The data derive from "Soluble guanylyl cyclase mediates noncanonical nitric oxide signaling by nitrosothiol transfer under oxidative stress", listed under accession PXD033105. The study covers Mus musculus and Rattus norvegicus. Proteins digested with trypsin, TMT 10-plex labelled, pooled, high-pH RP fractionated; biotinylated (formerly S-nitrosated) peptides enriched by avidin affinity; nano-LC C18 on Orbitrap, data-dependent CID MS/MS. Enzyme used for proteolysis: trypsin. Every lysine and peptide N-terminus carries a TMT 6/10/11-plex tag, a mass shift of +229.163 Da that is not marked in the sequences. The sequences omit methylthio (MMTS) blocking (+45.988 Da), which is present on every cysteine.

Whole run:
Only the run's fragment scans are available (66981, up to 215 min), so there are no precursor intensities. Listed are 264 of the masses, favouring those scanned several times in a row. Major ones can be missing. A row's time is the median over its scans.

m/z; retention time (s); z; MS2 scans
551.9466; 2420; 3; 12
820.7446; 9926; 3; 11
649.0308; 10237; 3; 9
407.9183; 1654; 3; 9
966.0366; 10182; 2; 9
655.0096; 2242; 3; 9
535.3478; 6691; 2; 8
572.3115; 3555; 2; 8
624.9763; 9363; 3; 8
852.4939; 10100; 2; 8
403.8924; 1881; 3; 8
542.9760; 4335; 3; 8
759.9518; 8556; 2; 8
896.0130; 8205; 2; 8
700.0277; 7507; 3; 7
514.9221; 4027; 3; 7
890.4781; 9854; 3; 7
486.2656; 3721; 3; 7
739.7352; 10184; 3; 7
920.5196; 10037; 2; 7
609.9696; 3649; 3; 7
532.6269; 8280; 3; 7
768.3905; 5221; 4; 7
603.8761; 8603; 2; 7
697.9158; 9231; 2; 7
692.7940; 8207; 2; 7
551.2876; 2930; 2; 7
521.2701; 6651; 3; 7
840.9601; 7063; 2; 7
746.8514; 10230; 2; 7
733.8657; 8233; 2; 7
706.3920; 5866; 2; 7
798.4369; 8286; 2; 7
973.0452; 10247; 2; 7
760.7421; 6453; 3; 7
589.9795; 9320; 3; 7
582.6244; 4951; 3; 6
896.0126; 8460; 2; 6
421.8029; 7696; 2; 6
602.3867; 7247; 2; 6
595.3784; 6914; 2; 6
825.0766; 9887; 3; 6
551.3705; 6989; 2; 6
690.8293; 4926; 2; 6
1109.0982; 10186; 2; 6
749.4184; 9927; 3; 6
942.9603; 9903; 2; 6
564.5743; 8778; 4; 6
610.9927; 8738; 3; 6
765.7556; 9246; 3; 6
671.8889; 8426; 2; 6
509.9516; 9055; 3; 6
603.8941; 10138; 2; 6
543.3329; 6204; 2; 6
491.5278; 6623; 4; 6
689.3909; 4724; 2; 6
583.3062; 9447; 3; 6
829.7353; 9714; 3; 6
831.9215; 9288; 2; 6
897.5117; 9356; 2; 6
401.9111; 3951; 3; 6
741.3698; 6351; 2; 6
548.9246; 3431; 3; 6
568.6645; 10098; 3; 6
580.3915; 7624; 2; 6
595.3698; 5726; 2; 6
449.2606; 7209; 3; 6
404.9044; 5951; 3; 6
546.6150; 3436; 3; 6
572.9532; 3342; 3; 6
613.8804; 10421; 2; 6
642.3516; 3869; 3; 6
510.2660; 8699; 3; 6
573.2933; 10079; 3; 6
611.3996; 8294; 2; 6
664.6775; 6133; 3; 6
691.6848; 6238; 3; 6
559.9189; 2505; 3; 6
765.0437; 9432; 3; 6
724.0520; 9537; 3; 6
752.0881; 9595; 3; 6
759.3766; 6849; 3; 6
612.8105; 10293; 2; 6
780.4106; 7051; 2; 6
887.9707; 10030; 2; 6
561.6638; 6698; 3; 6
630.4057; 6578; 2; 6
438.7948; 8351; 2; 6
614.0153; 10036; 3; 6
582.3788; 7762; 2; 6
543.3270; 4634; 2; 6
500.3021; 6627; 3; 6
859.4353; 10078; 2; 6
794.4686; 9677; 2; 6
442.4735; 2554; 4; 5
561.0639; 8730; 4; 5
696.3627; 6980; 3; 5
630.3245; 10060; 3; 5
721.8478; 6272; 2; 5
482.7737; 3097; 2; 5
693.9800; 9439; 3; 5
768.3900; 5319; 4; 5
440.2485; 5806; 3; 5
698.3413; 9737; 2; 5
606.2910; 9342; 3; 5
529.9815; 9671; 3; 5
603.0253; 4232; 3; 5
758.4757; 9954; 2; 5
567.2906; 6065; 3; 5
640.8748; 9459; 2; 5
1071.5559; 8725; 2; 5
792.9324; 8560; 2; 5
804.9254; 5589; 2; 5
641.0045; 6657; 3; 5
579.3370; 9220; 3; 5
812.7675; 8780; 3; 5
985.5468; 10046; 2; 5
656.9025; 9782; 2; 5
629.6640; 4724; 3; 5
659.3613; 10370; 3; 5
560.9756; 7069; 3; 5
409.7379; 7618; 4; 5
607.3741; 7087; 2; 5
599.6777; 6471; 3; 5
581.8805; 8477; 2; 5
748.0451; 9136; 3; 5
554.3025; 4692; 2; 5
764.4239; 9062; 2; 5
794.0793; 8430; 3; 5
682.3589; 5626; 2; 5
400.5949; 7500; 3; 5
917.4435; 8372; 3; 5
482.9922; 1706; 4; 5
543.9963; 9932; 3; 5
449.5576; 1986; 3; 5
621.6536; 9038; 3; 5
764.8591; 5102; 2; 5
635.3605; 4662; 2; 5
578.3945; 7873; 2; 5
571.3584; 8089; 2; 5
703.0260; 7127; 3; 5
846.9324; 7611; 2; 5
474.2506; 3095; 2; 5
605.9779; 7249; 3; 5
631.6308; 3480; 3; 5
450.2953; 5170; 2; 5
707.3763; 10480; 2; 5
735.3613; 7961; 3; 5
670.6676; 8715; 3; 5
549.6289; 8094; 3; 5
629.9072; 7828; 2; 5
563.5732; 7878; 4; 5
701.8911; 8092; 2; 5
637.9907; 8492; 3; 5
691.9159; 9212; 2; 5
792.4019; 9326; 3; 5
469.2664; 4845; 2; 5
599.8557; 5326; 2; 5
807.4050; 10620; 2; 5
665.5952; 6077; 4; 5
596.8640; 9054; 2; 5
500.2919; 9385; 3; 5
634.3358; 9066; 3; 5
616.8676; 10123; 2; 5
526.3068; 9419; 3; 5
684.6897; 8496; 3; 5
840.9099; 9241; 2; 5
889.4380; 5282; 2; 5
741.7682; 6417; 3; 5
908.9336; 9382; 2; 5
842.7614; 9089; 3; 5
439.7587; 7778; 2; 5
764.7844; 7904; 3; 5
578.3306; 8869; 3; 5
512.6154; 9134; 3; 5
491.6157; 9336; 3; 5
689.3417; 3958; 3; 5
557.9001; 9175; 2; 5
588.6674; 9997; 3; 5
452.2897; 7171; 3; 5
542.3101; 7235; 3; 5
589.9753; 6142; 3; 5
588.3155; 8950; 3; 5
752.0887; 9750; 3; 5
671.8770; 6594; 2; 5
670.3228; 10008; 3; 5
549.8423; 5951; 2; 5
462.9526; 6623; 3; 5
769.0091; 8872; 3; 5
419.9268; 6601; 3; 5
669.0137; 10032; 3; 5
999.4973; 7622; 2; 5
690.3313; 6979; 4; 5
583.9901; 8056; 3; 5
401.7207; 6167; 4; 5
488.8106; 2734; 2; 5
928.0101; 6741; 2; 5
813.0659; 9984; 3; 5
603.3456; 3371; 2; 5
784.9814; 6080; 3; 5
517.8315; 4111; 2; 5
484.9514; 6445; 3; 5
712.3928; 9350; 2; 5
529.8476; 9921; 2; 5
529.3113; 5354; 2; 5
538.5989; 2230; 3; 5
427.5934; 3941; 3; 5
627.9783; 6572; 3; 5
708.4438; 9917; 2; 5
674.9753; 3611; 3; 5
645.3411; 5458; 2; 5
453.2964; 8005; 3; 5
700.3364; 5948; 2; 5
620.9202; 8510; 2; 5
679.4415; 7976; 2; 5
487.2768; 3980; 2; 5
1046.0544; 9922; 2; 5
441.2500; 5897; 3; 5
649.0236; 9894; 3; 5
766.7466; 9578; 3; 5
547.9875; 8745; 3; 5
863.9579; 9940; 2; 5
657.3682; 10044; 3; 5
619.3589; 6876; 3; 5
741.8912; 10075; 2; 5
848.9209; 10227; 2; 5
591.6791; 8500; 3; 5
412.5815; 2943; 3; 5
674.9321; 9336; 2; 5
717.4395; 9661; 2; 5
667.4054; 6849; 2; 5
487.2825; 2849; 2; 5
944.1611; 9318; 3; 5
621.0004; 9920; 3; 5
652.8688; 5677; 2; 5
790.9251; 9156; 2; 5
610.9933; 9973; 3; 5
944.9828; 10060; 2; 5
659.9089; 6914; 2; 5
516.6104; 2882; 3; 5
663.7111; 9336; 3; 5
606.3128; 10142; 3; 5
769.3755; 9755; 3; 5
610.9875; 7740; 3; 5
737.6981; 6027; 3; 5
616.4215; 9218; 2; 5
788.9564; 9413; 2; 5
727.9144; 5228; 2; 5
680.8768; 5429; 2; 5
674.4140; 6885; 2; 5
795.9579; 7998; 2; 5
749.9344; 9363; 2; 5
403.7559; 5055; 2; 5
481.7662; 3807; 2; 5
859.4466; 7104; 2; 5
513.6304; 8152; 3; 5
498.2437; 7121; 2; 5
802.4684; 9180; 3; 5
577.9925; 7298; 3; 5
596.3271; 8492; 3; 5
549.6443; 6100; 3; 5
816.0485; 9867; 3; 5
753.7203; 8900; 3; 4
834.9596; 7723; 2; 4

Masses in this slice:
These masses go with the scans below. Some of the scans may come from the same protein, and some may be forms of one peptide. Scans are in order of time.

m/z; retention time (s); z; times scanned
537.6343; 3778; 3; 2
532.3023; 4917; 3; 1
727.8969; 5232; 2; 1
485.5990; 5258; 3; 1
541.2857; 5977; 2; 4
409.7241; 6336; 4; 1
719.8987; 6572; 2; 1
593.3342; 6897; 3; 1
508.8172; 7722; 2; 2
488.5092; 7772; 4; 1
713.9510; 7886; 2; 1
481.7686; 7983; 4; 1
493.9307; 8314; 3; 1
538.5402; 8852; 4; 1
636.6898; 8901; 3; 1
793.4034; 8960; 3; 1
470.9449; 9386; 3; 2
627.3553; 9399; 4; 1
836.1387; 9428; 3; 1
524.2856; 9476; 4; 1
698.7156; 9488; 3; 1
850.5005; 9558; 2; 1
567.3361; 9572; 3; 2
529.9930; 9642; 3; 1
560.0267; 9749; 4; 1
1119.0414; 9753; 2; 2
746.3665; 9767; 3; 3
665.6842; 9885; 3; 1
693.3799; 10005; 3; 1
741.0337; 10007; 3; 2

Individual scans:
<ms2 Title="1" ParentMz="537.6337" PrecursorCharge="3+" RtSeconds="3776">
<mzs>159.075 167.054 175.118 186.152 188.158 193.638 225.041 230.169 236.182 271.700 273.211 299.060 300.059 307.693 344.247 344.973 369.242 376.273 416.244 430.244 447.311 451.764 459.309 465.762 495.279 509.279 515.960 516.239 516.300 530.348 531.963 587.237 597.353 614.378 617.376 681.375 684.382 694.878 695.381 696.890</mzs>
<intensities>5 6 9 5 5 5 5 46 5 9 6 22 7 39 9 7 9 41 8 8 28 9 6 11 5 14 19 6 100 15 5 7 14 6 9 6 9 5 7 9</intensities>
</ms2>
Marked peaks:
  193.638 b1++
  230.169 tag ion
  307.693 b3++
  376.273 y1
  430.244 b6++
  447.311 y2
  465.762 b7++
  509.279 b8++
  516.300 precursor-CH4SO+++
  530.348 y3-CH4SO
  531.963 precursor-NH3+++
  597.353 b3-NH3
  614.378 b3
  617.376 y4-CH4SO
  681.375 y4
  684.382 b4-NH3
Call: RLDSASASM(+15.99)AK
Conf.: high, 99%
Runners-up: none found
From: Long-chain specific acyl-CoA dehydrogenase, mitochondrial (Acadl, P15650, Rattus norvegicus)

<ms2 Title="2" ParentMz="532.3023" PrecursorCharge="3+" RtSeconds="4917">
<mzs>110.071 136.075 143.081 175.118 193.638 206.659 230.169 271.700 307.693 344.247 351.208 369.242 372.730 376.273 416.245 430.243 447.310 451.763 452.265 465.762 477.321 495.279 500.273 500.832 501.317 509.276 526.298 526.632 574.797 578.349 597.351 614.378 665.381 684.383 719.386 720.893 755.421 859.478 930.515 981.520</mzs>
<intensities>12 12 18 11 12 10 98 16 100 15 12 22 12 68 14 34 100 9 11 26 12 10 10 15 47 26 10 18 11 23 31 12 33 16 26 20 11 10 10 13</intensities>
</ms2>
Compared with scan 1, the neutral mass is about 15.99 Da lighter. Recurring here: that scan's b1++, b3, b3++, b6++, b7++, b8++, y1 and y2. Moved by the same mass: scan 1's y4 to 665.381.
Marked peaks:
  193.638 b1++
  230.169 tag ion
  307.693 b3++
  351.208 b4++
  376.273 y1
  430.243 b6++
  447.310 y2
  465.762 b7++
  500.273 b8-H2O++
  509.276 b8++
  526.298 precursor-H2O+++
  526.632 precursor-H2O+++ isotope
  574.797 b9++
  578.349 y3
  597.351 b3-NH3
  614.378 b3
  665.381 y4
  684.383 b4-NH3
  719.386 y5-NH3
  755.421 b5-NH3
  859.478 b6
  930.515 b7
  981.520 y8
Call: RLDSASASMAK
Conf.: high, 99%
Runners-up: none found
From: Long-chain specific acyl-CoA dehydrogenase, mitochondrial (Acadl, P15650, Rattus norvegicus)

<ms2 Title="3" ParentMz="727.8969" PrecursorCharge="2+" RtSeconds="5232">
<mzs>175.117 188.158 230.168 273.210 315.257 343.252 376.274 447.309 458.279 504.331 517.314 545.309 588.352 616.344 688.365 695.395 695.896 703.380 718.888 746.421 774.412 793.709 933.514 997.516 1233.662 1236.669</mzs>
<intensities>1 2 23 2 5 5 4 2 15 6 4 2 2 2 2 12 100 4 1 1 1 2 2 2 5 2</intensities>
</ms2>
Relative to scan 1, the neutral mass is about 156.10 Da lighter. Shared peaks include scan 1's y1 and y2. Shifted by that mass: that scan's b3 to 458.279 (b2 here).
Marked peaks:
  230.168 tag ion
  315.257 a1
  343.252 b1
  376.274 y1
  447.309 y2
  458.279 b2
  517.314 a3
  545.309 b3
  588.352 a4
  616.344 b4
  695.896 precursor-CH4SO++
  703.380 b5
  718.888 precursor-H2O++
  746.421 a6
  774.412 b6
  933.514 y8-CH4SO
  997.516 y8
Call: LDSASASM(+15.99)AK
Conf.: high, 99%
Runners-up: none found
From: Long-chain specific acyl-CoA dehydrogenase, mitochondrial (Acadl, P15650, Rattus norvegicus)

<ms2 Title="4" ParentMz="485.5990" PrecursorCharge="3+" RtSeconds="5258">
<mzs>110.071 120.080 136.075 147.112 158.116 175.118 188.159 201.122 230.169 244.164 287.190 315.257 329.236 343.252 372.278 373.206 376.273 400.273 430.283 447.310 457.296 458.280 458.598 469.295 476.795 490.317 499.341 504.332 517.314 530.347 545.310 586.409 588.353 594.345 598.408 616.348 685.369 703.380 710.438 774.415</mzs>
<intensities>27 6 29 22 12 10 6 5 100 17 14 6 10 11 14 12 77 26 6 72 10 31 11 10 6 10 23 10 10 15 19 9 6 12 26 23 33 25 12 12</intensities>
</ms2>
The same neutral mass as scan 3, at another charge and at about the same time. Shared peaks include scan 3's b1, b2, b3, b4, b5, b6, y1 and y2.
Marked peaks:
  230.169 tag ion
  315.257 a1
  343.252 b1
  376.273 y1
  430.283 a2
  447.310 y2
  458.280 b2
  517.314 a3
  530.347 y3-CH4SO
  545.310 b3
  588.353 a4
  594.345 y3
  616.348 b4
  685.369 b5-H2O
  703.380 b5
  774.415 b6
Call: LDSASASM(+15.99)AK
Conf.: high, 99%
Runners-up: none found
From: Long-chain specific acyl-CoA dehydrogenase, mitochondrial (Acadl, P15650, Rattus norvegicus)

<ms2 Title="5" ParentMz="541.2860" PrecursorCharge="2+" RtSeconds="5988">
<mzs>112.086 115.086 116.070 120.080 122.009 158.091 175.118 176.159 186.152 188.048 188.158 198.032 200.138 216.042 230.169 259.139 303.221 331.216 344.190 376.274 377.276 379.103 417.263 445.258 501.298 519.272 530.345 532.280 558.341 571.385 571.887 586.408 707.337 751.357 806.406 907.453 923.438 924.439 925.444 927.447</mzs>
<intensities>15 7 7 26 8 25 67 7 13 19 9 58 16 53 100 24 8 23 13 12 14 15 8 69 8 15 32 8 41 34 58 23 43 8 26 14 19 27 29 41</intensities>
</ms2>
Marked peaks:
  112.086 imm(R-NH3)
  158.091 y1-NH3
  175.118 y1
  230.169 tag ion
  259.139 y2-NH3
  303.221 a1
  331.216 b1
  417.263 a2
  445.258 b2
  530.345 a3
  532.280 precursor-H2O++
  558.341 b3
  707.337 b4
  751.357 y6
  806.406 b5
  907.453 b6
Call: TNICVTR
Conf.: high, 99%
Runners-up: none found
From: Long-chain specific acyl-CoA dehydrogenase, mitochondrial (Acadl, P15650, Rattus norvegicus)

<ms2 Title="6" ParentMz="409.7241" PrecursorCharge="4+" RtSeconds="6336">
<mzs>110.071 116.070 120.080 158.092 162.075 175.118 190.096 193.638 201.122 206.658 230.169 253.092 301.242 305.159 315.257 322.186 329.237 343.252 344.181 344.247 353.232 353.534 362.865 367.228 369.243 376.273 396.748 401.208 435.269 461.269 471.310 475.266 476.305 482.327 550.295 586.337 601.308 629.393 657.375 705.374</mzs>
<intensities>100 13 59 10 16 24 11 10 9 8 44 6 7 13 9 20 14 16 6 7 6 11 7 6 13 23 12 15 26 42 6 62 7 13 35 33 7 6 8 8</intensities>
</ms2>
Marked peaks:
  110.071 imm(H)
  120.080 imm(F)
  158.092 y1-NH3
  175.118 y1
  193.638 b1++
  230.169 tag ion
  253.092 internal HD
  305.159 y2-NH3
  322.186 y2
  344.181 y5++
  362.865 b7+++
  367.228 b4++
  401.208 b8+++
  435.269 y3
  475.266 b6++
  482.327 b2-NH3
  550.295 y4
  601.308 b8++
  629.393 b3-NH3
Call: RIFSSEHDIFR
Conf.: high, 99%
Runners-up: none found
From: Long-chain specific acyl-CoA dehydrogenase, mitochondrial (Acadl, P15650, Rattus norvegicus)

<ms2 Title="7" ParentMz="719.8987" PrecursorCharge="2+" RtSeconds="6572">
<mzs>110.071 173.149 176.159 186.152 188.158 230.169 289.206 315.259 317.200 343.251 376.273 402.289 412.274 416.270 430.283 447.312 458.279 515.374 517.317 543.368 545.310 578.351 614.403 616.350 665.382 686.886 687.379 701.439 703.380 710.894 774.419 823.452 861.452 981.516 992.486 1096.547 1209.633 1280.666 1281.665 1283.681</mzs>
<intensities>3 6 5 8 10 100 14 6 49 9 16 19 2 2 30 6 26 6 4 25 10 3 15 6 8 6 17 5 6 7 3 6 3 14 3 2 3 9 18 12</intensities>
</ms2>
Compared with scan 4, this peptide measures about 15.99 Da lighter. The peaks in common include that scan's b1, b2, b3, b4, b5, b6, y1 and y2. Moved by the same mass: scan 4's y3 to 578.351.
Marked peaks:
  230.169 tag ion
  315.259 a1
  343.251 b1
  376.273 y1
  430.283 a2
  447.312 y2
  458.279 b2
  517.317 a3
  545.310 b3
  578.351 y3
  616.350 b4
  665.382 y4
  703.380 b5
  710.894 precursor-H2O++
  774.419 b6
  823.452 y6
  861.452 b7
  981.516 y8
  992.486 b8
  1096.547 y9
Call: LDSASASMAK
Conf.: high, 99%
Runners-up: none found
From: Long-chain specific acyl-CoA dehydrogenase, mitochondrial (Acadl, P15650, Rattus norvegicus)

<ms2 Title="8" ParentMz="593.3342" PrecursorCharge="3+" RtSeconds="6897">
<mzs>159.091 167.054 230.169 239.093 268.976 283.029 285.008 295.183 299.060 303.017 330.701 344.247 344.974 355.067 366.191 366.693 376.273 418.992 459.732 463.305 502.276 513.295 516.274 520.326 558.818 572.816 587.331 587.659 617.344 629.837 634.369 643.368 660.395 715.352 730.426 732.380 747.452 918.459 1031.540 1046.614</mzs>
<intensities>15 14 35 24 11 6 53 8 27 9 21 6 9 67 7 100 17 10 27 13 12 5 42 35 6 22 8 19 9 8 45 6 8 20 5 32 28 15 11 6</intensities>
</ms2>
Marked peaks:
  159.091 imm(W)
  230.169 tag ion
  366.693 b5++
  376.273 y1
  459.732 b6++
  463.305 y2
  513.295 b3-NH3
  516.274 b7++
  520.326 y3
  572.816 b8++
  587.331 precursor-H2O+++
  587.659 precursor-NH3+++
  617.344 y4-NH3
  629.837 b9++
  634.369 y4
  715.352 b5-NH3
  730.426 y5-NH3
  732.380 b5
  747.452 y5
  918.459 b6
  1031.540 b7
  1046.614 y7
Call: RSGSDWILNGSK
Conf.: high, 99%
Runners-up: none found
From: Long-chain specific acyl-CoA dehydrogenase, mitochondrial (Acadl, P15650, Rattus norvegicus)

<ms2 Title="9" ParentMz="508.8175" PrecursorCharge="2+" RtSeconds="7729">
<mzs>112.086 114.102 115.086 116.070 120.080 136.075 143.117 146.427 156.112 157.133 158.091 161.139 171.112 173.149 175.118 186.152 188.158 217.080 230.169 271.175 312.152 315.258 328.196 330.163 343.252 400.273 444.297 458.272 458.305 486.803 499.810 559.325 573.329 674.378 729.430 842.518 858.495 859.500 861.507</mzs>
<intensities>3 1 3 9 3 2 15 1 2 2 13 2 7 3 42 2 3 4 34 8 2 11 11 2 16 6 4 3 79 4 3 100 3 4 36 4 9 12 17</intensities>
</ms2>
Marked peaks:
  112.086 imm(R-NH3)
  143.117 internal IG-CO
  158.091 y1-NH3
  171.112 internal IG
  175.118 y1
  217.080 internal TD
  230.169 tag ion
  271.175 y2-NH3
  312.152 internal TDI-H2O
  315.258 a1
  328.196 y3-NH3
  330.163 internal TDI
  343.252 b1
  444.297 b2
  458.305 y4
  499.810 precursor-H2O++
  559.325 b3
  573.329 y5
  674.378 y6
  729.430 b5
  842.518 b6
Call: LTDIGIR
Conf.: medium, 75%
Runners-up: none found
From: Long-chain specific acyl-CoA dehydrogenase, mitochondrial (Acadl, P15650, Rattus norvegicus) (or a close relative), if the peptide is right

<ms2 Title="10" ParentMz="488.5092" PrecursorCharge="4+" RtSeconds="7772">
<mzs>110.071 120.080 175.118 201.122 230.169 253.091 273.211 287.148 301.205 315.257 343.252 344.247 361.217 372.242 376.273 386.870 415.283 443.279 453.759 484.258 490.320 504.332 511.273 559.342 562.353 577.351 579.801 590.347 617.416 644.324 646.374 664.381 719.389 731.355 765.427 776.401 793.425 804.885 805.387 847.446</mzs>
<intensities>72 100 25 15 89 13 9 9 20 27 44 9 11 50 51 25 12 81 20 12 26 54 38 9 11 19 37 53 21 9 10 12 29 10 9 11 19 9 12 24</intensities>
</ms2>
Marked peaks:
  110.071 imm(H)
  120.080 imm(F)
  175.118 y1
  230.169 tag ion
  253.091 internal HD
  315.257 a1
  343.252 b1
  361.217 y3
  386.870 y9+++
  453.759 y7++
  490.320 b2
  511.273 y8++
  559.342 b3-H2O
  577.351 b3
  579.801 b8++
  644.324 y10++
  646.374 b4-H2O
  664.381 b4
  731.355 y12++
  765.427 a5
  776.401 y6-NH3
  793.425 b5
  804.885 y13++
  805.387 y13++ isotope
Call: IFSSEHDIFRESVR
Conf.: high, 99%
Runners-up: none found
From: Long-chain specific acyl-CoA dehydrogenase, mitochondrial (Acadl, P15650, Rattus norvegicus)
Probable co-eluting peptide: AAAFEQLQK [z=3] - b2 372.242, y1 376.273, b3 443.279, y2 504.332, b4 590.347, y3 617.416, b5 719.389, b6 847.446

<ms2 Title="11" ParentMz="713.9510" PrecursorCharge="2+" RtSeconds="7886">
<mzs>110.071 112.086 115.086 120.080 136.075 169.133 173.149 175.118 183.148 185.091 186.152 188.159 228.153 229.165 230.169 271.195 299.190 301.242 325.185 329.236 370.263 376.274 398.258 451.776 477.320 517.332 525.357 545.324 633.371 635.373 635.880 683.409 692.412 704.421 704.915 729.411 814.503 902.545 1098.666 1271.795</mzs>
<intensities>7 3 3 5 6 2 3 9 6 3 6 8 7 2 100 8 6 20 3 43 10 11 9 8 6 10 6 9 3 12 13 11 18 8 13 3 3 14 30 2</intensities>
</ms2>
Marked peaks:
  230.169 tag ion
  301.242 a1
  325.185 internal PLN
  329.236 b1
  376.274 y1
  451.776 y6++
  477.320 y2
  525.357 b3
  692.412 y4
  902.545 y6
  1098.666 y8
Call: VPVPLNTTK
Conf.: high, 99%
Runners-up: none found
From: Zinc fingers and homeoboxes protein 2 (Zhx2, Q80VX4, Rattus norvegicus)

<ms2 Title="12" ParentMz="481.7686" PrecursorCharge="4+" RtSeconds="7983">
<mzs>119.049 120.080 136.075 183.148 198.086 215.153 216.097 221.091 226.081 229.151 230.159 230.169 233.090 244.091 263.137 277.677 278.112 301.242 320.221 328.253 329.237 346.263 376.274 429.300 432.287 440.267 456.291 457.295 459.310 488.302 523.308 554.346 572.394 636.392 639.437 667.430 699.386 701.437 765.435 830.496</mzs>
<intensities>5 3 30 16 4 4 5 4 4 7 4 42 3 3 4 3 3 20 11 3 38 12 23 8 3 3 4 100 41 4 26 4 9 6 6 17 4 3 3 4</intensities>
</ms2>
Marked peaks:
  136.075 imm(Y)
  198.086 internal TN-H2O
  216.097 internal TN
  221.091 internal YG
  226.081 internal NE-H2O
  230.169 tag ion
  244.091 internal NE
  278.112 internal YGG
  301.242 a1
  329.237 b1
  376.274 y1
  429.300 a2
  440.267 b2-NH3
  457.295 b2
  459.310 y2-CH4SO
  523.308 y2
  554.346 b3
  572.394 y3-CH4SO
  636.392 y3
  639.437 a4
  667.430 b4
  701.437 y4-CH4SO
  765.435 y4
  830.496 b5
Call: VQPIYGGTNEIM(+15.99)K
Conf.: high, 99%
Runners-up: none found
From: Long-chain specific acyl-CoA dehydrogenase, mitochondrial (Acadl, P15650, Rattus norvegicus)

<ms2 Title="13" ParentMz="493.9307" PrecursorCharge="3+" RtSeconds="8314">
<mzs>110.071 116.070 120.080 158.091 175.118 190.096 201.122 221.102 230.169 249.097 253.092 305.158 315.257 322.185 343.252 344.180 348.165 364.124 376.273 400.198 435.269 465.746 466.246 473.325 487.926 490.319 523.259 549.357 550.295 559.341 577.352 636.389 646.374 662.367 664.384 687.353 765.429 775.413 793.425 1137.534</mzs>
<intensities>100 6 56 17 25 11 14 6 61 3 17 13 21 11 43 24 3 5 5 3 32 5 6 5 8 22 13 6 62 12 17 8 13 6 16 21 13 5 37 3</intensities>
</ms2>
Relative to scan 6, the neutral mass is about 156.10 Da lighter. The peaks in common include that scan's y1, y2, y3, y4 and y5++. Moved by the same mass, divided by the ion's charge: that scan's b8++ to 523.259 (b7++ here).
Marked peaks:
  110.071 imm(H)
  120.080 imm(F)
  158.091 y1-NH3
  175.118 y1
  230.169 tag ion
  253.092 internal HD
  305.158 y2-NH3
  315.257 a1
  322.185 y2
  343.252 b1
  344.180 y5++
  435.269 y3
  465.746 b6++
  466.246 b6++ isotope
  487.926 precursor-H2O+++
  490.319 b2
  523.259 b7++
  549.357 a3
  550.295 y4
  559.341 b3-H2O
  577.352 b3
  636.389 a4
  646.374 b4-H2O
  664.384 b4
  687.353 y5
  765.429 a5
  775.413 b5-H2O
  793.425 b5
  1137.534 y9
Call: IFSSEHDIFR
Conf.: high, 99%
Runners-up: none found
From: Long-chain specific acyl-CoA dehydrogenase, mitochondrial (Acadl, P15650, Rattus norvegicus)

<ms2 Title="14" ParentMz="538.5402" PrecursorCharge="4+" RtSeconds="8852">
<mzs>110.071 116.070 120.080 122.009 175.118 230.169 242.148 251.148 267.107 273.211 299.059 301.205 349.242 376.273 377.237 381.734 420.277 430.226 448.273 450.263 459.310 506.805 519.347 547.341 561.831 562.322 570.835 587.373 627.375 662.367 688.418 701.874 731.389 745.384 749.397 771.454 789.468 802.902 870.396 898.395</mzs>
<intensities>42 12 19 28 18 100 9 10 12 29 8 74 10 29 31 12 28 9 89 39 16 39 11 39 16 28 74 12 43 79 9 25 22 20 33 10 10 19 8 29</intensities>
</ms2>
Marked peaks:
  110.071 imm(H)
  120.080 imm(F)
  175.118 y1
  230.169 tag ion
  242.148 internal LQ
  251.148 internal LH
  267.107 internal HE
  273.211 a1
  301.205 b1
  381.734 y4++
  420.277 a2
  448.273 b2
  450.263 y5++
  459.310 internal TK
  506.805 y6++
  519.347 a3
  547.341 b3
  561.831 y7-H2O++
  562.322 y7-NH3++
  570.835 y7++
  627.375 y8++
  662.367 b4
  701.874 y9++
  731.389 b5-H2O
  745.384 y10++
  749.397 b5
  802.902 y11++
  870.396 a6
  898.395 b6
Call: AFVDSCLQLHETKR
Conf.: high, 99%
Runners-up: none found
From: Long-chain specific acyl-CoA dehydrogenase, mitochondrial (Acadl, P15650, Rattus norvegicus)

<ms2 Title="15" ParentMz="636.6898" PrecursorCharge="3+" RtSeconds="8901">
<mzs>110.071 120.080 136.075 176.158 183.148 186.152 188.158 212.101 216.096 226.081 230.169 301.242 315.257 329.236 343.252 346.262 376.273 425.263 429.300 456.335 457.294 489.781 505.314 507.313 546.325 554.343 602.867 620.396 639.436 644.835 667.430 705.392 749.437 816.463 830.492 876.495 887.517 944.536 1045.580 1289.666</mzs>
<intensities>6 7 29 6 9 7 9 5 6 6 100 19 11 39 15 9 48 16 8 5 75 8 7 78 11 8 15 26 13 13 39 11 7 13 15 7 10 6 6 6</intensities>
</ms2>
Compared with scan 12, this peptide measures about 16.00 Da lighter. Shared peaks include that scan's b1, b2, b3, b4, b5 and y1. Shifted by that mass: scan 12's y2 to 507.313, y3 to 620.396, y4 to 749.437.
Marked peaks:
  136.075 imm(Y)
  216.096 internal TN
  230.169 tag ion
  301.242 a1
  329.236 b1
  376.273 y1
  429.300 a2
  457.294 b2
  507.313 y2
  554.343 b3
  620.396 y3
  639.436 a4
  667.430 b4
  749.437 y4
  830.492 b5
  887.517 b6
  944.536 b7
  1045.580 b8
Call: VQPIYGGTNEIMK
Conf.: high, 99%
Runners-up: none found
From: Long-chain specific acyl-CoA dehydrogenase, mitochondrial (Acadl, P15650, Rattus norvegicus)

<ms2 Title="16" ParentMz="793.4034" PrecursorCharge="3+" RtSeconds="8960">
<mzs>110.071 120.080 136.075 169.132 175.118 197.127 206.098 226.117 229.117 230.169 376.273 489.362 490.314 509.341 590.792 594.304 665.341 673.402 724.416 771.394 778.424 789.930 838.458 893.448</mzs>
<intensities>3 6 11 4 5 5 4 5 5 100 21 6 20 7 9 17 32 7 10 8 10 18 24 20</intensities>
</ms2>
Marked peaks:
  120.080 imm(F)
  136.075 imm(Y)
  229.117 internal LD
  230.169 tag ion
  376.273 y1
  490.314 y2
  594.304 b3
  665.341 b4
  724.416 y4
  778.424 b5
  838.458 y5
  893.448 b6
Call: YNSALDTNATM(+15.99)INSFNK
Conf.: high, 99%
Runners-up: none found
From: Zinc fingers and homeoboxes protein 2 (Zhx2, Q80VX4, Rattus norvegicus)

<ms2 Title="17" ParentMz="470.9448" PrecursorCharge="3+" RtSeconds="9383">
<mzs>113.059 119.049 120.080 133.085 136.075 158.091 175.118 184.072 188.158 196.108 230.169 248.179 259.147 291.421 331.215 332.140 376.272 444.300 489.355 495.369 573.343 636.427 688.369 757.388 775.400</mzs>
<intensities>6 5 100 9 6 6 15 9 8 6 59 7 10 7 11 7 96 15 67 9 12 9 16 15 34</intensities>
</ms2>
Marked peaks:
  120.080 imm(F)
  230.169 tag ion
  331.215 b1
  376.272 y1
  444.300 b2
  489.355 y2
  573.343 b3
  636.427 y3
  688.369 b4
  757.388 b5-H2O
  775.400 b5
Call: TLEDSFLK
Conf.: high, 99%
Runners-up: none found
From: Zinc fingers and homeoboxes protein 2 (Zhx2, Q80VX4, Rattus norvegicus)

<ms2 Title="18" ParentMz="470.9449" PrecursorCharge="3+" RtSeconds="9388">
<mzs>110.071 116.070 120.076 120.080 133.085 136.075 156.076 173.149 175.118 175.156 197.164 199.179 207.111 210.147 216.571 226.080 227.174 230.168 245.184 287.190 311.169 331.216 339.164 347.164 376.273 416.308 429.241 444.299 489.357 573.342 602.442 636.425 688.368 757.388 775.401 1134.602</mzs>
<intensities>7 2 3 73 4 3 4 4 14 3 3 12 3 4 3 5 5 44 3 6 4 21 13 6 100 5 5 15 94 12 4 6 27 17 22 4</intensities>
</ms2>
Same precursor as scan 17 and at about the same time. Shared peaks include scan 17's b1, b2, b3, b4, b5, y1, y2 and y3.
Marked peaks:
  120.080 imm(F)
  230.168 tag ion
  245.184 y2++
  331.216 b1
  376.273 y1
  416.308 a2
  444.299 b2
  489.357 y2
  573.342 b3
  636.425 y3
  688.368 b4
  757.388 b5-H2O
  775.401 b5
Call: TLEDSFLK
Conf.: high, 99%
Runners-up: none found
From: Zinc fingers and homeoboxes protein 2 (Zhx2, Q80VX4, Rattus norvegicus)

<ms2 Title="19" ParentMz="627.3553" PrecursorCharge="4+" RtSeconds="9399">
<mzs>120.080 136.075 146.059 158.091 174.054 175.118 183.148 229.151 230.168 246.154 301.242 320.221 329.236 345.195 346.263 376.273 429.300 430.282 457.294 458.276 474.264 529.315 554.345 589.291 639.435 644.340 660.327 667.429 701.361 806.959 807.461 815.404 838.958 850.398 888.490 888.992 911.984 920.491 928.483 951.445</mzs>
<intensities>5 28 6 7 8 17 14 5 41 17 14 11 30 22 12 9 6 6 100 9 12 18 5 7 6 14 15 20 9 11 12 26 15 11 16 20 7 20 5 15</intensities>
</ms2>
Compared with scan 12, the neutral mass is about 582.35 Da heavier. The peaks in common include that scan's b1, b2, b3 and b4.
Marked peaks:
  136.075 imm(Y)
  158.091 y1-NH3
  175.118 y1
  230.168 tag ion
  246.154 y2
  301.242 a1
  329.236 b1
  429.300 a2
  457.294 b2
  554.345 b3
  589.291 internal PIYGGT
  639.435 a4
  667.429 b4
  806.959 y13-CH4SO++
  807.461 y13-CH4SO++ isotope
  838.958 y13++
  888.490 y14-CH4SO++
  888.992 y14-CH4SO++ isotope
  911.984 y14-NH3++
  920.491 y14++
Call: VQPIYGGTNEIM(+15.99)KELIAR
Conf.: fairly high, 90%
Runners-up: none found
From: Long-chain specific acyl-CoA dehydrogenase, mitochondrial (Acadl, P15650, Rattus norvegicus)

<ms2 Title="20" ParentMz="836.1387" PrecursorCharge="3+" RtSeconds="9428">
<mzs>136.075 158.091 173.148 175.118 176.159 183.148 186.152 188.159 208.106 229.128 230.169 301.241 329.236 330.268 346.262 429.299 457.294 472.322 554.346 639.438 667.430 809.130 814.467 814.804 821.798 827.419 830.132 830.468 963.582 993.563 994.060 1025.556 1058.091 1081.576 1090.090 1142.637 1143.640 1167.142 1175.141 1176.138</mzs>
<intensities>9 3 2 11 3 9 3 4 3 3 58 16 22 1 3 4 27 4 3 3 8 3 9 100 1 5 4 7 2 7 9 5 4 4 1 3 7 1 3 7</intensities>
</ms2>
The same neutral mass as scan 19, in a different charge state and at about the same time. The peaks in common include that scan's b1, b2, b3, b4 and y1.
Marked peaks:
  136.075 imm(Y)
  158.091 y1-NH3
  175.118 y1
  229.128 y2-NH3
  230.169 tag ion
  301.241 a1
  329.236 b1
  429.299 a2
  457.294 b2
  472.322 y4
  554.346 b3
  639.438 a4
  667.430 b4
  814.804 precursor-CH4SO+++
  830.132 precursor-H2O+++
  830.468 precursor-NH3+++
  993.563 y16-CH4SO++
  994.060 y16-CH4SO++ isotope
  1025.556 y16++
Call: VQPIYGGTNEIM(+15.99)KELIAR
Conf.: fairly high, 90%
Runners-up: none found
From: Long-chain specific acyl-CoA dehydrogenase, mitochondrial (Acadl, P15650, Rattus norvegicus)

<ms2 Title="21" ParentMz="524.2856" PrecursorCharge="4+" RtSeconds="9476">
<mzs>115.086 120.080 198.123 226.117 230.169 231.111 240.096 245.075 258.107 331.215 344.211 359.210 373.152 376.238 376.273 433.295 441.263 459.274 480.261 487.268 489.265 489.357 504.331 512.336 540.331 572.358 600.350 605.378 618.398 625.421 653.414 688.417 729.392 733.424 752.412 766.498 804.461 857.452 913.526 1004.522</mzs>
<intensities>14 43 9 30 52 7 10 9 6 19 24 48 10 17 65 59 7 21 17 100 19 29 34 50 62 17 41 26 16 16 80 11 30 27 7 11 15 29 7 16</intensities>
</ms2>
Marked peaks:
  120.080 imm(F)
  198.123 internal PQ-CO
  226.117 internal PQ
  230.169 tag ion
  240.096 internal EQ-H2O
  258.107 internal EQ
  331.215 a1
  359.210 b1
  373.152 internal PQM(+15.99)
  376.273 y1
  433.295 y2
  459.274 a2
  480.261 y7-H2O++
  487.268 b2
  489.265 y7++
  504.331 y3
  572.358 a3
  600.350 b3
  605.378 y4
  688.417 y5-CH4SO
  729.392 b4
  752.412 y5
  857.452 b5
  913.526 y7-CH4SO
  1004.522 b6
Call: EQIEQFIPQM(+15.99)TAGK
Conf.: high, 99%
Runners-up: none found
From: Long-chain specific acyl-CoA dehydrogenase, mitochondrial (Acadl, P15650, Rattus norvegicus)
Probable co-eluting peptide: GGPVILADEIK [z=3] - b2 344.211, b3 441.263, y2 489.357, b4 540.331, y3 618.398, b5 653.414, y4 733.424, b6 766.498, y5 804.461

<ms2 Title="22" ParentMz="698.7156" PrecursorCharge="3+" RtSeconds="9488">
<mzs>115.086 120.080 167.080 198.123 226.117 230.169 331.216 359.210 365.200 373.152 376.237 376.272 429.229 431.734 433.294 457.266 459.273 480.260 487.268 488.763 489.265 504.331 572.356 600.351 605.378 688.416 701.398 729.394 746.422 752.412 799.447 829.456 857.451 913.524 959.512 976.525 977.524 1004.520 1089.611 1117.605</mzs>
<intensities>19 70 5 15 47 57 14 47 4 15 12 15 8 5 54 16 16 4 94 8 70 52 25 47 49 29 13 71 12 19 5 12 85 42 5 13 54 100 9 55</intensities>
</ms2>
The same neutral mass as scan 21, in a different charge state and at about the same time. The peaks in common include scan 21's b5, b6, y1, y2, y3, y4, y5 and y7++.
Marked peaks:
  120.080 imm(F)
  198.123 internal PQ-CO
  226.117 internal PQ
  230.169 tag ion
  331.216 a1
  359.210 b1
  373.152 internal PQM(+15.99)
  376.272 y1
  431.734 y6-H2O++
  433.294 y2
  457.266 y7-CH4SO++
  459.273 a2
  480.260 y7-H2O++
  487.268 b2
  489.265 y7++
  504.331 y3
  572.356 a3
  600.351 b3
  605.378 y4
  688.416 y5-CH4SO
  701.398 a4
  729.394 b4
  752.412 y5
  829.456 a5
  857.451 b5
  913.524 y7-CH4SO
  959.512 y7-H2O
  976.525 a6
  977.524 y7
  1004.520 b6
  1089.611 a7
  1117.605 b7
Call: EQIEQFIPQM(+15.99)TAGK
Conf.: fairly high, 90%
Runners-up: none found
From: Long-chain specific acyl-CoA dehydrogenase, mitochondrial (Acadl, P15650, Rattus norvegicus)

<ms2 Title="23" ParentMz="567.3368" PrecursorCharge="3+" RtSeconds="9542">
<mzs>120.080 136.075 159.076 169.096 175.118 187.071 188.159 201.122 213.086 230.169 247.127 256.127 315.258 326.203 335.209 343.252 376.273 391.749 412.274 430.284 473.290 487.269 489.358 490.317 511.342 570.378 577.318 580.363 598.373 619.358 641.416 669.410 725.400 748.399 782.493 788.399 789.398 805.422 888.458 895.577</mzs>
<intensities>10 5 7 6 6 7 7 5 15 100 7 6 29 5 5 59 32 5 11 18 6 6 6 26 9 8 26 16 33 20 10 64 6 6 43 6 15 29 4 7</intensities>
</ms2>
Marked peaks:
  159.076 internal AS
  169.096 internal PA
  187.071 internal GE
  230.169 tag ion
  256.127 internal PAS
  315.258 a1
  343.252 b1
  376.273 y1
  473.290 y2-NH3
  490.317 y2
  511.342 b3
  570.378 a4
  580.363 b4-H2O
  598.373 b4
  619.358 y3
  641.416 a5
  669.410 b5
  748.399 y4
  782.493 b6
  788.399 y5-NH3
  805.422 y5
  895.577 b7
Call: LPASALLGEENK
Conf.: high, 99%
Runners-up: none found
From: Long-chain specific acyl-CoA dehydrogenase, mitochondrial (Acadl, P15650, Rattus norvegicus)

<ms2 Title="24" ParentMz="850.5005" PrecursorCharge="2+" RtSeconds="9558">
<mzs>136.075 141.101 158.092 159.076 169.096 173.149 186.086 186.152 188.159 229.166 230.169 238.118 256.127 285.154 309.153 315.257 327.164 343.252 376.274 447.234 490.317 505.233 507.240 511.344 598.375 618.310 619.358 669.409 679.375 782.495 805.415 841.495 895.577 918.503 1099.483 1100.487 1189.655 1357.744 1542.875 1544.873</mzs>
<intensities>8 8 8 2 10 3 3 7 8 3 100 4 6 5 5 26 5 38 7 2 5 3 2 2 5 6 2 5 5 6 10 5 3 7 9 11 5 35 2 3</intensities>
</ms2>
Same neutral mass as scan 23, at another charge and at about the same time. Shared peaks include scan 23's b4, b5, b6, b7, y1, y2, y3 and y5.
Marked peaks:
  141.101 internal PA-CO
  159.076 internal AS
  169.096 internal PA
  230.169 tag ion
  238.118 internal PAS-H2O
  256.127 internal PAS
  315.257 a1
  327.164 internal PASA
  343.252 b1
  376.274 y1
  490.317 y2
  511.344 b3
  598.375 b4
  619.358 y3
  669.409 b5
  679.375 y11++
  782.495 b6
  805.415 y5
  841.495 precursor-H2O++
  895.577 b7
  918.503 y6
  1189.655 y9
  1357.744 y11
Call: LPASALLGEENK
Conf.: high, 99%
Runners-up: none found
From: Long-chain specific acyl-CoA dehydrogenase, mitochondrial (Acadl, P15650, Rattus norvegicus)

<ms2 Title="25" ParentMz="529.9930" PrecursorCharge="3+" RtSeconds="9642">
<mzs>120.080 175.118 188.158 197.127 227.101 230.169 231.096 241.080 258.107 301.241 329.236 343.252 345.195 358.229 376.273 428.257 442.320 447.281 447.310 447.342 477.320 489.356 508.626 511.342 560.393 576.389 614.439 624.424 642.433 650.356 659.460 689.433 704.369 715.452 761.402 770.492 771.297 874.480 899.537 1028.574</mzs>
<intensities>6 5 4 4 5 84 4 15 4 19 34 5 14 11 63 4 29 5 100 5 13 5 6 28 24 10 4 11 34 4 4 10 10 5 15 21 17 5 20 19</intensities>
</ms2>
Marked peaks:
  230.169 tag ion
  258.107 internal QE
  301.241 a1
  329.236 b1
  376.273 y1
  442.320 b2
  447.310 y2
  511.342 b3-H2O
  560.393 y3
  614.439 a4
  624.424 b4-H2O
  642.433 b4
  689.433 y4
  770.492 b5
  899.537 b6
  1028.574 b7
Call: VLSLQEEIAK
Conf.: high, 99%
Runners-up: none found
From: Unconventional myosin-Va (Myo5a, Q9QYF3, Rattus norvegicus)

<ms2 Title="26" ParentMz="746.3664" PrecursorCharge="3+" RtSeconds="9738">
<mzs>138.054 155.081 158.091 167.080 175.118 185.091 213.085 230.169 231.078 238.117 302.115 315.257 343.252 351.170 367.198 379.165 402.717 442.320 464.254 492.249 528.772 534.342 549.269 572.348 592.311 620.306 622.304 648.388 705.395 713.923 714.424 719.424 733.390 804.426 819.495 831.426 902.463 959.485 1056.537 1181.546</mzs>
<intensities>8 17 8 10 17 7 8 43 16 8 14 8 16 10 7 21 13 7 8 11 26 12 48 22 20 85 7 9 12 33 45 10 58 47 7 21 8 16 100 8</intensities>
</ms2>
Marked peaks:
  155.081 internal PG
  158.091 y1-NH3
  175.118 y1
  230.169 tag ion
  351.170 a1
  379.165 b1
  464.254 a2
  492.249 b2
  528.772 y11++
  549.269 b3
  572.348 y5
  592.311 a4
  620.306 b4
  705.395 a5
  733.390 b5
  804.426 b6
  831.426 y8
  902.463 y9
  959.485 y10
  1056.537 y11
  1181.546 b9
Call: CIGAIAM(+15.99)TEPGAGSDLQGVR
Conf.: high, 99%
Runners-up: none found
From: Long-chain specific acyl-CoA dehydrogenase, mitochondrial (Acadl, P15650, Rattus norvegicus)

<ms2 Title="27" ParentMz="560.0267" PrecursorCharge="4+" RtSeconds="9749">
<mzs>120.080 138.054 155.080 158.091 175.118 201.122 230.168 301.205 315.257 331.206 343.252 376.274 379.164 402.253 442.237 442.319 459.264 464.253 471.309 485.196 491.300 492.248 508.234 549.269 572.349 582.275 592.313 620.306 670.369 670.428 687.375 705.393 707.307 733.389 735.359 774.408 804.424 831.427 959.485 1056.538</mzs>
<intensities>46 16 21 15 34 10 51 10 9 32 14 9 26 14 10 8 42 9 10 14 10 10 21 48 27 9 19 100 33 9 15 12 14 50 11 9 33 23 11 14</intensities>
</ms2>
The same neutral mass as scan 26, at another charge and at about the same time. Recurring here: that scan's b4, b5, b6, y1, y5, y8, y10 and y11.
Marked peaks:
  155.080 internal PG
  158.091 y1-NH3
  175.118 y1
  230.168 tag ion
  331.206 y3
  379.164 b1
  442.237 y4-NH3
  459.264 y4
  464.253 a2
  485.196 internal PGAGSD
  492.248 b2
  549.269 b3
  572.349 y5
  592.313 a4
  620.306 b4
  687.375 y6
  705.393 a5
  733.389 b5
  774.408 y7
  804.424 b6
  831.427 y8
  959.485 y10
  1056.538 y11
Call: CIGAIAM(+15.99)TEPGAGSDLQGVR
Conf.: high, 99%
Runners-up: none found
From: Long-chain specific acyl-CoA dehydrogenase, mitochondrial (Acadl, P15650, Rattus norvegicus)

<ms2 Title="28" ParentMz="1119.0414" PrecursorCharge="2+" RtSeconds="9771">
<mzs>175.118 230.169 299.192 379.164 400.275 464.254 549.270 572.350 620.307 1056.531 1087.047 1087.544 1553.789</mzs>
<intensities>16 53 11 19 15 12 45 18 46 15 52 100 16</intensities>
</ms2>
Same neutral mass as scan 26, at another charge. Recurring here: that scan's b1, b3, b4, y1, y5 and y11.
Marked peaks:
  175.118 y1
  230.169 tag ion
  379.164 b1
  464.254 a2
  549.270 b3
  572.350 y5
  620.307 b4
  1056.531 y11
  1087.047 precursor-CH4SO++
  1087.544 precursor-CH4SO++ isotope
  1553.789 y16-CH4SO
Call: CIGAIAM(+15.99)TEPGAGSDLQGVR
Conf.: fairly high, 90%
Runners-up: none found
From: Long-chain specific acyl-CoA dehydrogenase, mitochondrial (Acadl, P15650, Rattus norvegicus)

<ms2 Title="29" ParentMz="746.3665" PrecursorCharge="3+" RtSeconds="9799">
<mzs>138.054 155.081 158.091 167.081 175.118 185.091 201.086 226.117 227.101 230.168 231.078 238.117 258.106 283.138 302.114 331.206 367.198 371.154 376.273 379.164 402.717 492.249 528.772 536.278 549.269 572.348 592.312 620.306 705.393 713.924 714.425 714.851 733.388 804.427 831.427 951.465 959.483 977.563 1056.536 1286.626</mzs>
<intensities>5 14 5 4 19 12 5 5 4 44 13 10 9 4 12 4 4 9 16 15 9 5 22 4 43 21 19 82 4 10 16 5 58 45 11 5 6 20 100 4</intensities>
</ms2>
The same neutral mass as scan 27, at another charge. Shared peaks include scan 27's b5, b6, y1, y3, y5, y8, y10 and y11.
Marked peaks:
  155.081 internal PG
  158.091 y1-NH3
  175.118 y1
  226.117 internal PGA
  227.101 internal EP
  230.168 tag ion
  283.138 internal PGAG
  331.206 y3
  379.164 b1
  492.249 b2
  528.772 y11++
  549.269 b3
  572.348 y5
  592.312 a4
  620.306 b4
  705.393 a5
  733.388 b5
  804.427 b6
  831.427 y8
  951.465 b7
  959.483 y10
  1056.536 y11
  1286.626 y13
Call: CIGAIAM(+15.99)TEPGAGSDLQGVR
Conf.: high, 99%
Runners-up: none found
From: Long-chain specific acyl-CoA dehydrogenase, mitochondrial (Acadl, P15650, Rattus norvegicus)

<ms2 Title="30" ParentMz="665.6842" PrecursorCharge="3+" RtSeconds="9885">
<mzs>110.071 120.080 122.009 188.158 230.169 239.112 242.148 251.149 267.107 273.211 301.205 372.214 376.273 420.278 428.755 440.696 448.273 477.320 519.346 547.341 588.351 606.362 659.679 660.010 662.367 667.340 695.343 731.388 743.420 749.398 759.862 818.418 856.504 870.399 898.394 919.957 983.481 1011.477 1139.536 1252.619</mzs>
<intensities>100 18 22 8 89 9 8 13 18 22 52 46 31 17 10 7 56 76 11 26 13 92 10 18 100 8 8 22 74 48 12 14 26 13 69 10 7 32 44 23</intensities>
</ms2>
Relative to scan 14, this peptide measures about 156.10 Da lighter. Recurring here: scan 14's b1, b2, b3, b4, b5 and b6. Shifted by that mass, divided by the ion's charge: scan 14's y5++ to 372.214 (y4++ here), y6++ to 428.755 (y5++ here), y10++ to 667.340 (y9++ here).
Marked peaks:
  110.071 imm(H)
  120.080 imm(F)
  230.169 tag ion
  239.112 internal HE-CO
  242.148 internal LQ
  251.149 internal LH
  267.107 internal HE
  273.211 a1
  301.205 b1
  372.214 y4++
  376.273 y1
  420.278 a2
  428.755 y5++
  448.273 b2
  477.320 y2
  519.346 a3
  547.341 b3
  588.351 y3-H2O
  606.362 y3
  659.679 precursor-H2O+++
  660.010 precursor-NH3+++
  662.367 b4
  667.340 y9++
  695.343 b10++
  731.388 b5-H2O
  743.420 y4
  749.398 b5
  759.862 b11++
  856.504 y5
  870.399 a6
  898.394 b6
  983.481 a7
  1011.477 b7
  1139.536 b8
  1252.619 b9
Call: AFVDSCLQLHETK
Conf.: high, 99%
Runners-up: none found
From: Long-chain specific acyl-CoA dehydrogenase, mitochondrial (Acadl, P15650, Rattus norvegicus)

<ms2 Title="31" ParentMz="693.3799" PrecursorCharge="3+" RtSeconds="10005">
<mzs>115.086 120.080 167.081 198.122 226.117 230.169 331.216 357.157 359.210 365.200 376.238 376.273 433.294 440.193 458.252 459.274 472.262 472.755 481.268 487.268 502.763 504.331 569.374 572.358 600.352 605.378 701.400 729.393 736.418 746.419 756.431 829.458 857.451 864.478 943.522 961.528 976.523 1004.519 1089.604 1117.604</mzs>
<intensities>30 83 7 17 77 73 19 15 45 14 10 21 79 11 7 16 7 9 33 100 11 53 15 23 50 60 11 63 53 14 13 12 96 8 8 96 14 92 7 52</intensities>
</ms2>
Compared with scan 21, the neutral mass is about 16.00 Da lighter. Shared peaks include scan 21's b3, b4, b5, b6, y1, y2, y3 and y4. Moved by the same mass, divided by the ion's charge: scan 21's y5 to 736.418, y7++ to 481.268.
Marked peaks:
  120.080 imm(F)
  198.122 internal PQ-CO
  226.117 internal PQ
  230.169 tag ion
  331.216 a1
  357.157 internal PQM
  359.210 b1
  376.273 y1
  433.294 y2
  459.274 a2
  472.262 y7-H2O++
  472.755 y7-NH3++
  481.268 y7++
  487.268 b2
  504.331 y3
  572.358 a3
  600.352 b3
  605.378 y4
  701.400 a4
  729.393 b4
  736.418 y5
  829.458 a5
  857.451 b5
  864.478 y6
  943.522 y7-H2O
  961.528 y7
  976.523 a6
  1004.519 b6
  1089.604 a7
  1117.604 b7
Call: EQIEQFIPQMTAGK
Conf.: high, 99%
Runners-up: none found
From: Long-chain specific acyl-CoA dehydrogenase, mitochondrial (Acadl, P15650, Rattus norvegicus)

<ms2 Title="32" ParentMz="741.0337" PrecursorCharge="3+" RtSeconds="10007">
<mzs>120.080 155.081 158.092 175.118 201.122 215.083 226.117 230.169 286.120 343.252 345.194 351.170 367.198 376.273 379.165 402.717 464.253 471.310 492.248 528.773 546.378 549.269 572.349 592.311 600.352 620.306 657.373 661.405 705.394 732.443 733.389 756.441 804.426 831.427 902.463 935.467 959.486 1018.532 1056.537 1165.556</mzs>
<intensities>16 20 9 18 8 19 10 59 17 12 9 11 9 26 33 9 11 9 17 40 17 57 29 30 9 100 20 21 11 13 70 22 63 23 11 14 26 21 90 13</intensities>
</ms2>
Against scan 28, the neutral mass is about 15.99 Da lighter. Recurring here: that scan's b1, b3, b4, y1, y5 and y11.
Marked peaks:
  155.081 internal PG
  158.092 y1-NH3
  175.118 y1
  226.117 internal PGA
  230.169 tag ion
  351.170 a1
  379.165 b1
  464.253 a2
  492.248 b2
  528.773 y11++
  549.269 b3
  572.349 y5
  592.311 a4
  620.306 b4
  705.394 a5
  733.389 b5
  804.426 b6
  831.427 y8
  902.463 y9
  935.467 b7
  959.486 y10
  1056.537 y11
  1165.556 b9
Call: CIGAIAMTEPGAGSDLQGVR
Conf.: high, 99%
Runners-up: none found
From: Long-chain specific acyl-CoA dehydrogenase, mitochondrial (Acadl, P15650, Rattus norvegicus)

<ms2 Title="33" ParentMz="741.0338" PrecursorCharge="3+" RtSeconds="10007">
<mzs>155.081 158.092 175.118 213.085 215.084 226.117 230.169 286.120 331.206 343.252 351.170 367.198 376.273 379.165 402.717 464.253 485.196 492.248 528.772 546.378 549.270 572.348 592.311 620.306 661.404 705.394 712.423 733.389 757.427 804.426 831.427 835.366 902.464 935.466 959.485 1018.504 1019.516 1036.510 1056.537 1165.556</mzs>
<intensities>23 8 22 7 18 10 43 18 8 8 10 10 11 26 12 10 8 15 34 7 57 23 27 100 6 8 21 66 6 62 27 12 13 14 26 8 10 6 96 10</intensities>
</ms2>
The same precursor as scan 32 and at about the same time. Shared peaks include scan 32's b9, y1, y5, y8, y9, y10, y11 and y11++.
Marked peaks:
  155.081 internal PG
  158.092 y1-NH3
  175.118 y1
  226.117 internal PGA
  230.169 tag ion
  331.206 y3
  351.170 a1
  379.165 b1
  464.253 a2
  485.196 internal PGAGSD
  492.248 b2
  528.772 y11++
  549.270 b3
  572.348 y5
  592.311 a4
  620.306 b4
  705.394 a5
  733.389 b5
  804.426 b6
  831.427 y8
  902.464 y9
  935.466 b7
  959.485 y10
  1018.504 b8-H2O
  1019.516 b8-H2O isotope
  1036.510 b8
  1056.537 y11
  1165.556 b9
Call: CIGAIAMTEPGAGSDLQGVR
Conf.: high, 99%
Runners-up: none found
From: Long-chain specific acyl-CoA dehydrogenase, mitochondrial (Acadl, P15650, Rattus norvegicus)

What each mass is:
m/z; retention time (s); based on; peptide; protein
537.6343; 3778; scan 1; RLDSASASM(+15.99)AK; Acadl
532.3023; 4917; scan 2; RLDSASASMAK; Acadl
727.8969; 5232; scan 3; LDSASASM(+15.99)AK; Acadl
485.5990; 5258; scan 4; LDSASASM(+15.99)AK; Acadl
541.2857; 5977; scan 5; TNICVTR; Acadl
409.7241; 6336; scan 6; RIFSSEHDIFR; Acadl
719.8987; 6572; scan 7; LDSASASMAK; Acadl
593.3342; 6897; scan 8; RSGSDWILNGSK; Acadl
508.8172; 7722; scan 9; LTDIGIR (uncertain); Acadl (or a close relative), if the peptide is right
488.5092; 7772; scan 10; IFSSEHDIFRESVR; Acadl
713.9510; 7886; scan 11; VPVPLNTTK; Zhx2
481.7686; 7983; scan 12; VQPIYGGTNEIM(+15.99)K; Acadl
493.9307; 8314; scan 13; IFSSEHDIFR; Acadl
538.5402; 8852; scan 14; AFVDSCLQLHETKR; Acadl
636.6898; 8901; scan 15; VQPIYGGTNEIMK; Acadl
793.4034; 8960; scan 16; YNSALDTNATM(+15.99)INSFNK; Zhx2
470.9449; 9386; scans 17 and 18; TLEDSFLK; Zhx2
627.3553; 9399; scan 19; VQPIYGGTNEIM(+15.99)KELIAR; Acadl
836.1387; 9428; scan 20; VQPIYGGTNEIM(+15.99)KELIAR; Acadl
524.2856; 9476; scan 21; EQIEQFIPQM(+15.99)TAGK; Acadl
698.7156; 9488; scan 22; EQIEQFIPQM(+15.99)TAGK; Acadl
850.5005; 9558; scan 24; LPASALLGEENK; Acadl
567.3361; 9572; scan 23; LPASALLGEENK; Acadl
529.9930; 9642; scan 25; VLSLQEEIAK; Myo5a
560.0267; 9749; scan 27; CIGAIAM(+15.99)TEPGAGSDLQGVR; Acadl
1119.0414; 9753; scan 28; CIGAIAM(+15.99)TEPGAGSDLQGVR; Acadl
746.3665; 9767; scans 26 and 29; CIGAIAM(+15.99)TEPGAGSDLQGVR; Acadl
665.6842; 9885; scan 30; AFVDSCLQLHETK; Acadl
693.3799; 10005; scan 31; EQIEQFIPQMTAGK; Acadl
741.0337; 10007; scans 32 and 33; CIGAIAMTEPGAGSDLQGVR; Acadl

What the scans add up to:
- Scans 1, 2, 3, 4, 5, 6, 7, 8, 10, 12, 13, 14, 15, 19, 20, 21, 22, 23, 24, 26, 27, 28, 29, 30, 31, 32 and 33: 14 peptides of Long-chain specific acyl-CoA dehydrogenase, mitochondrial (Acadl, P15650, Rattus norvegicus). These scans cover residues 51-65, 152-185, 190-201, 268-279, 339-369 and 407-424 of its 430 residues. Scan 9 may belong here too.
- Scans 11, 16, 17 and 18: 3 peptides of Zinc fingers and homeoboxes protein 2 (Zhx2, Q80VX4, Rattus norvegicus). These scans cover residues 258-283 and 543-550 of its 836 residues.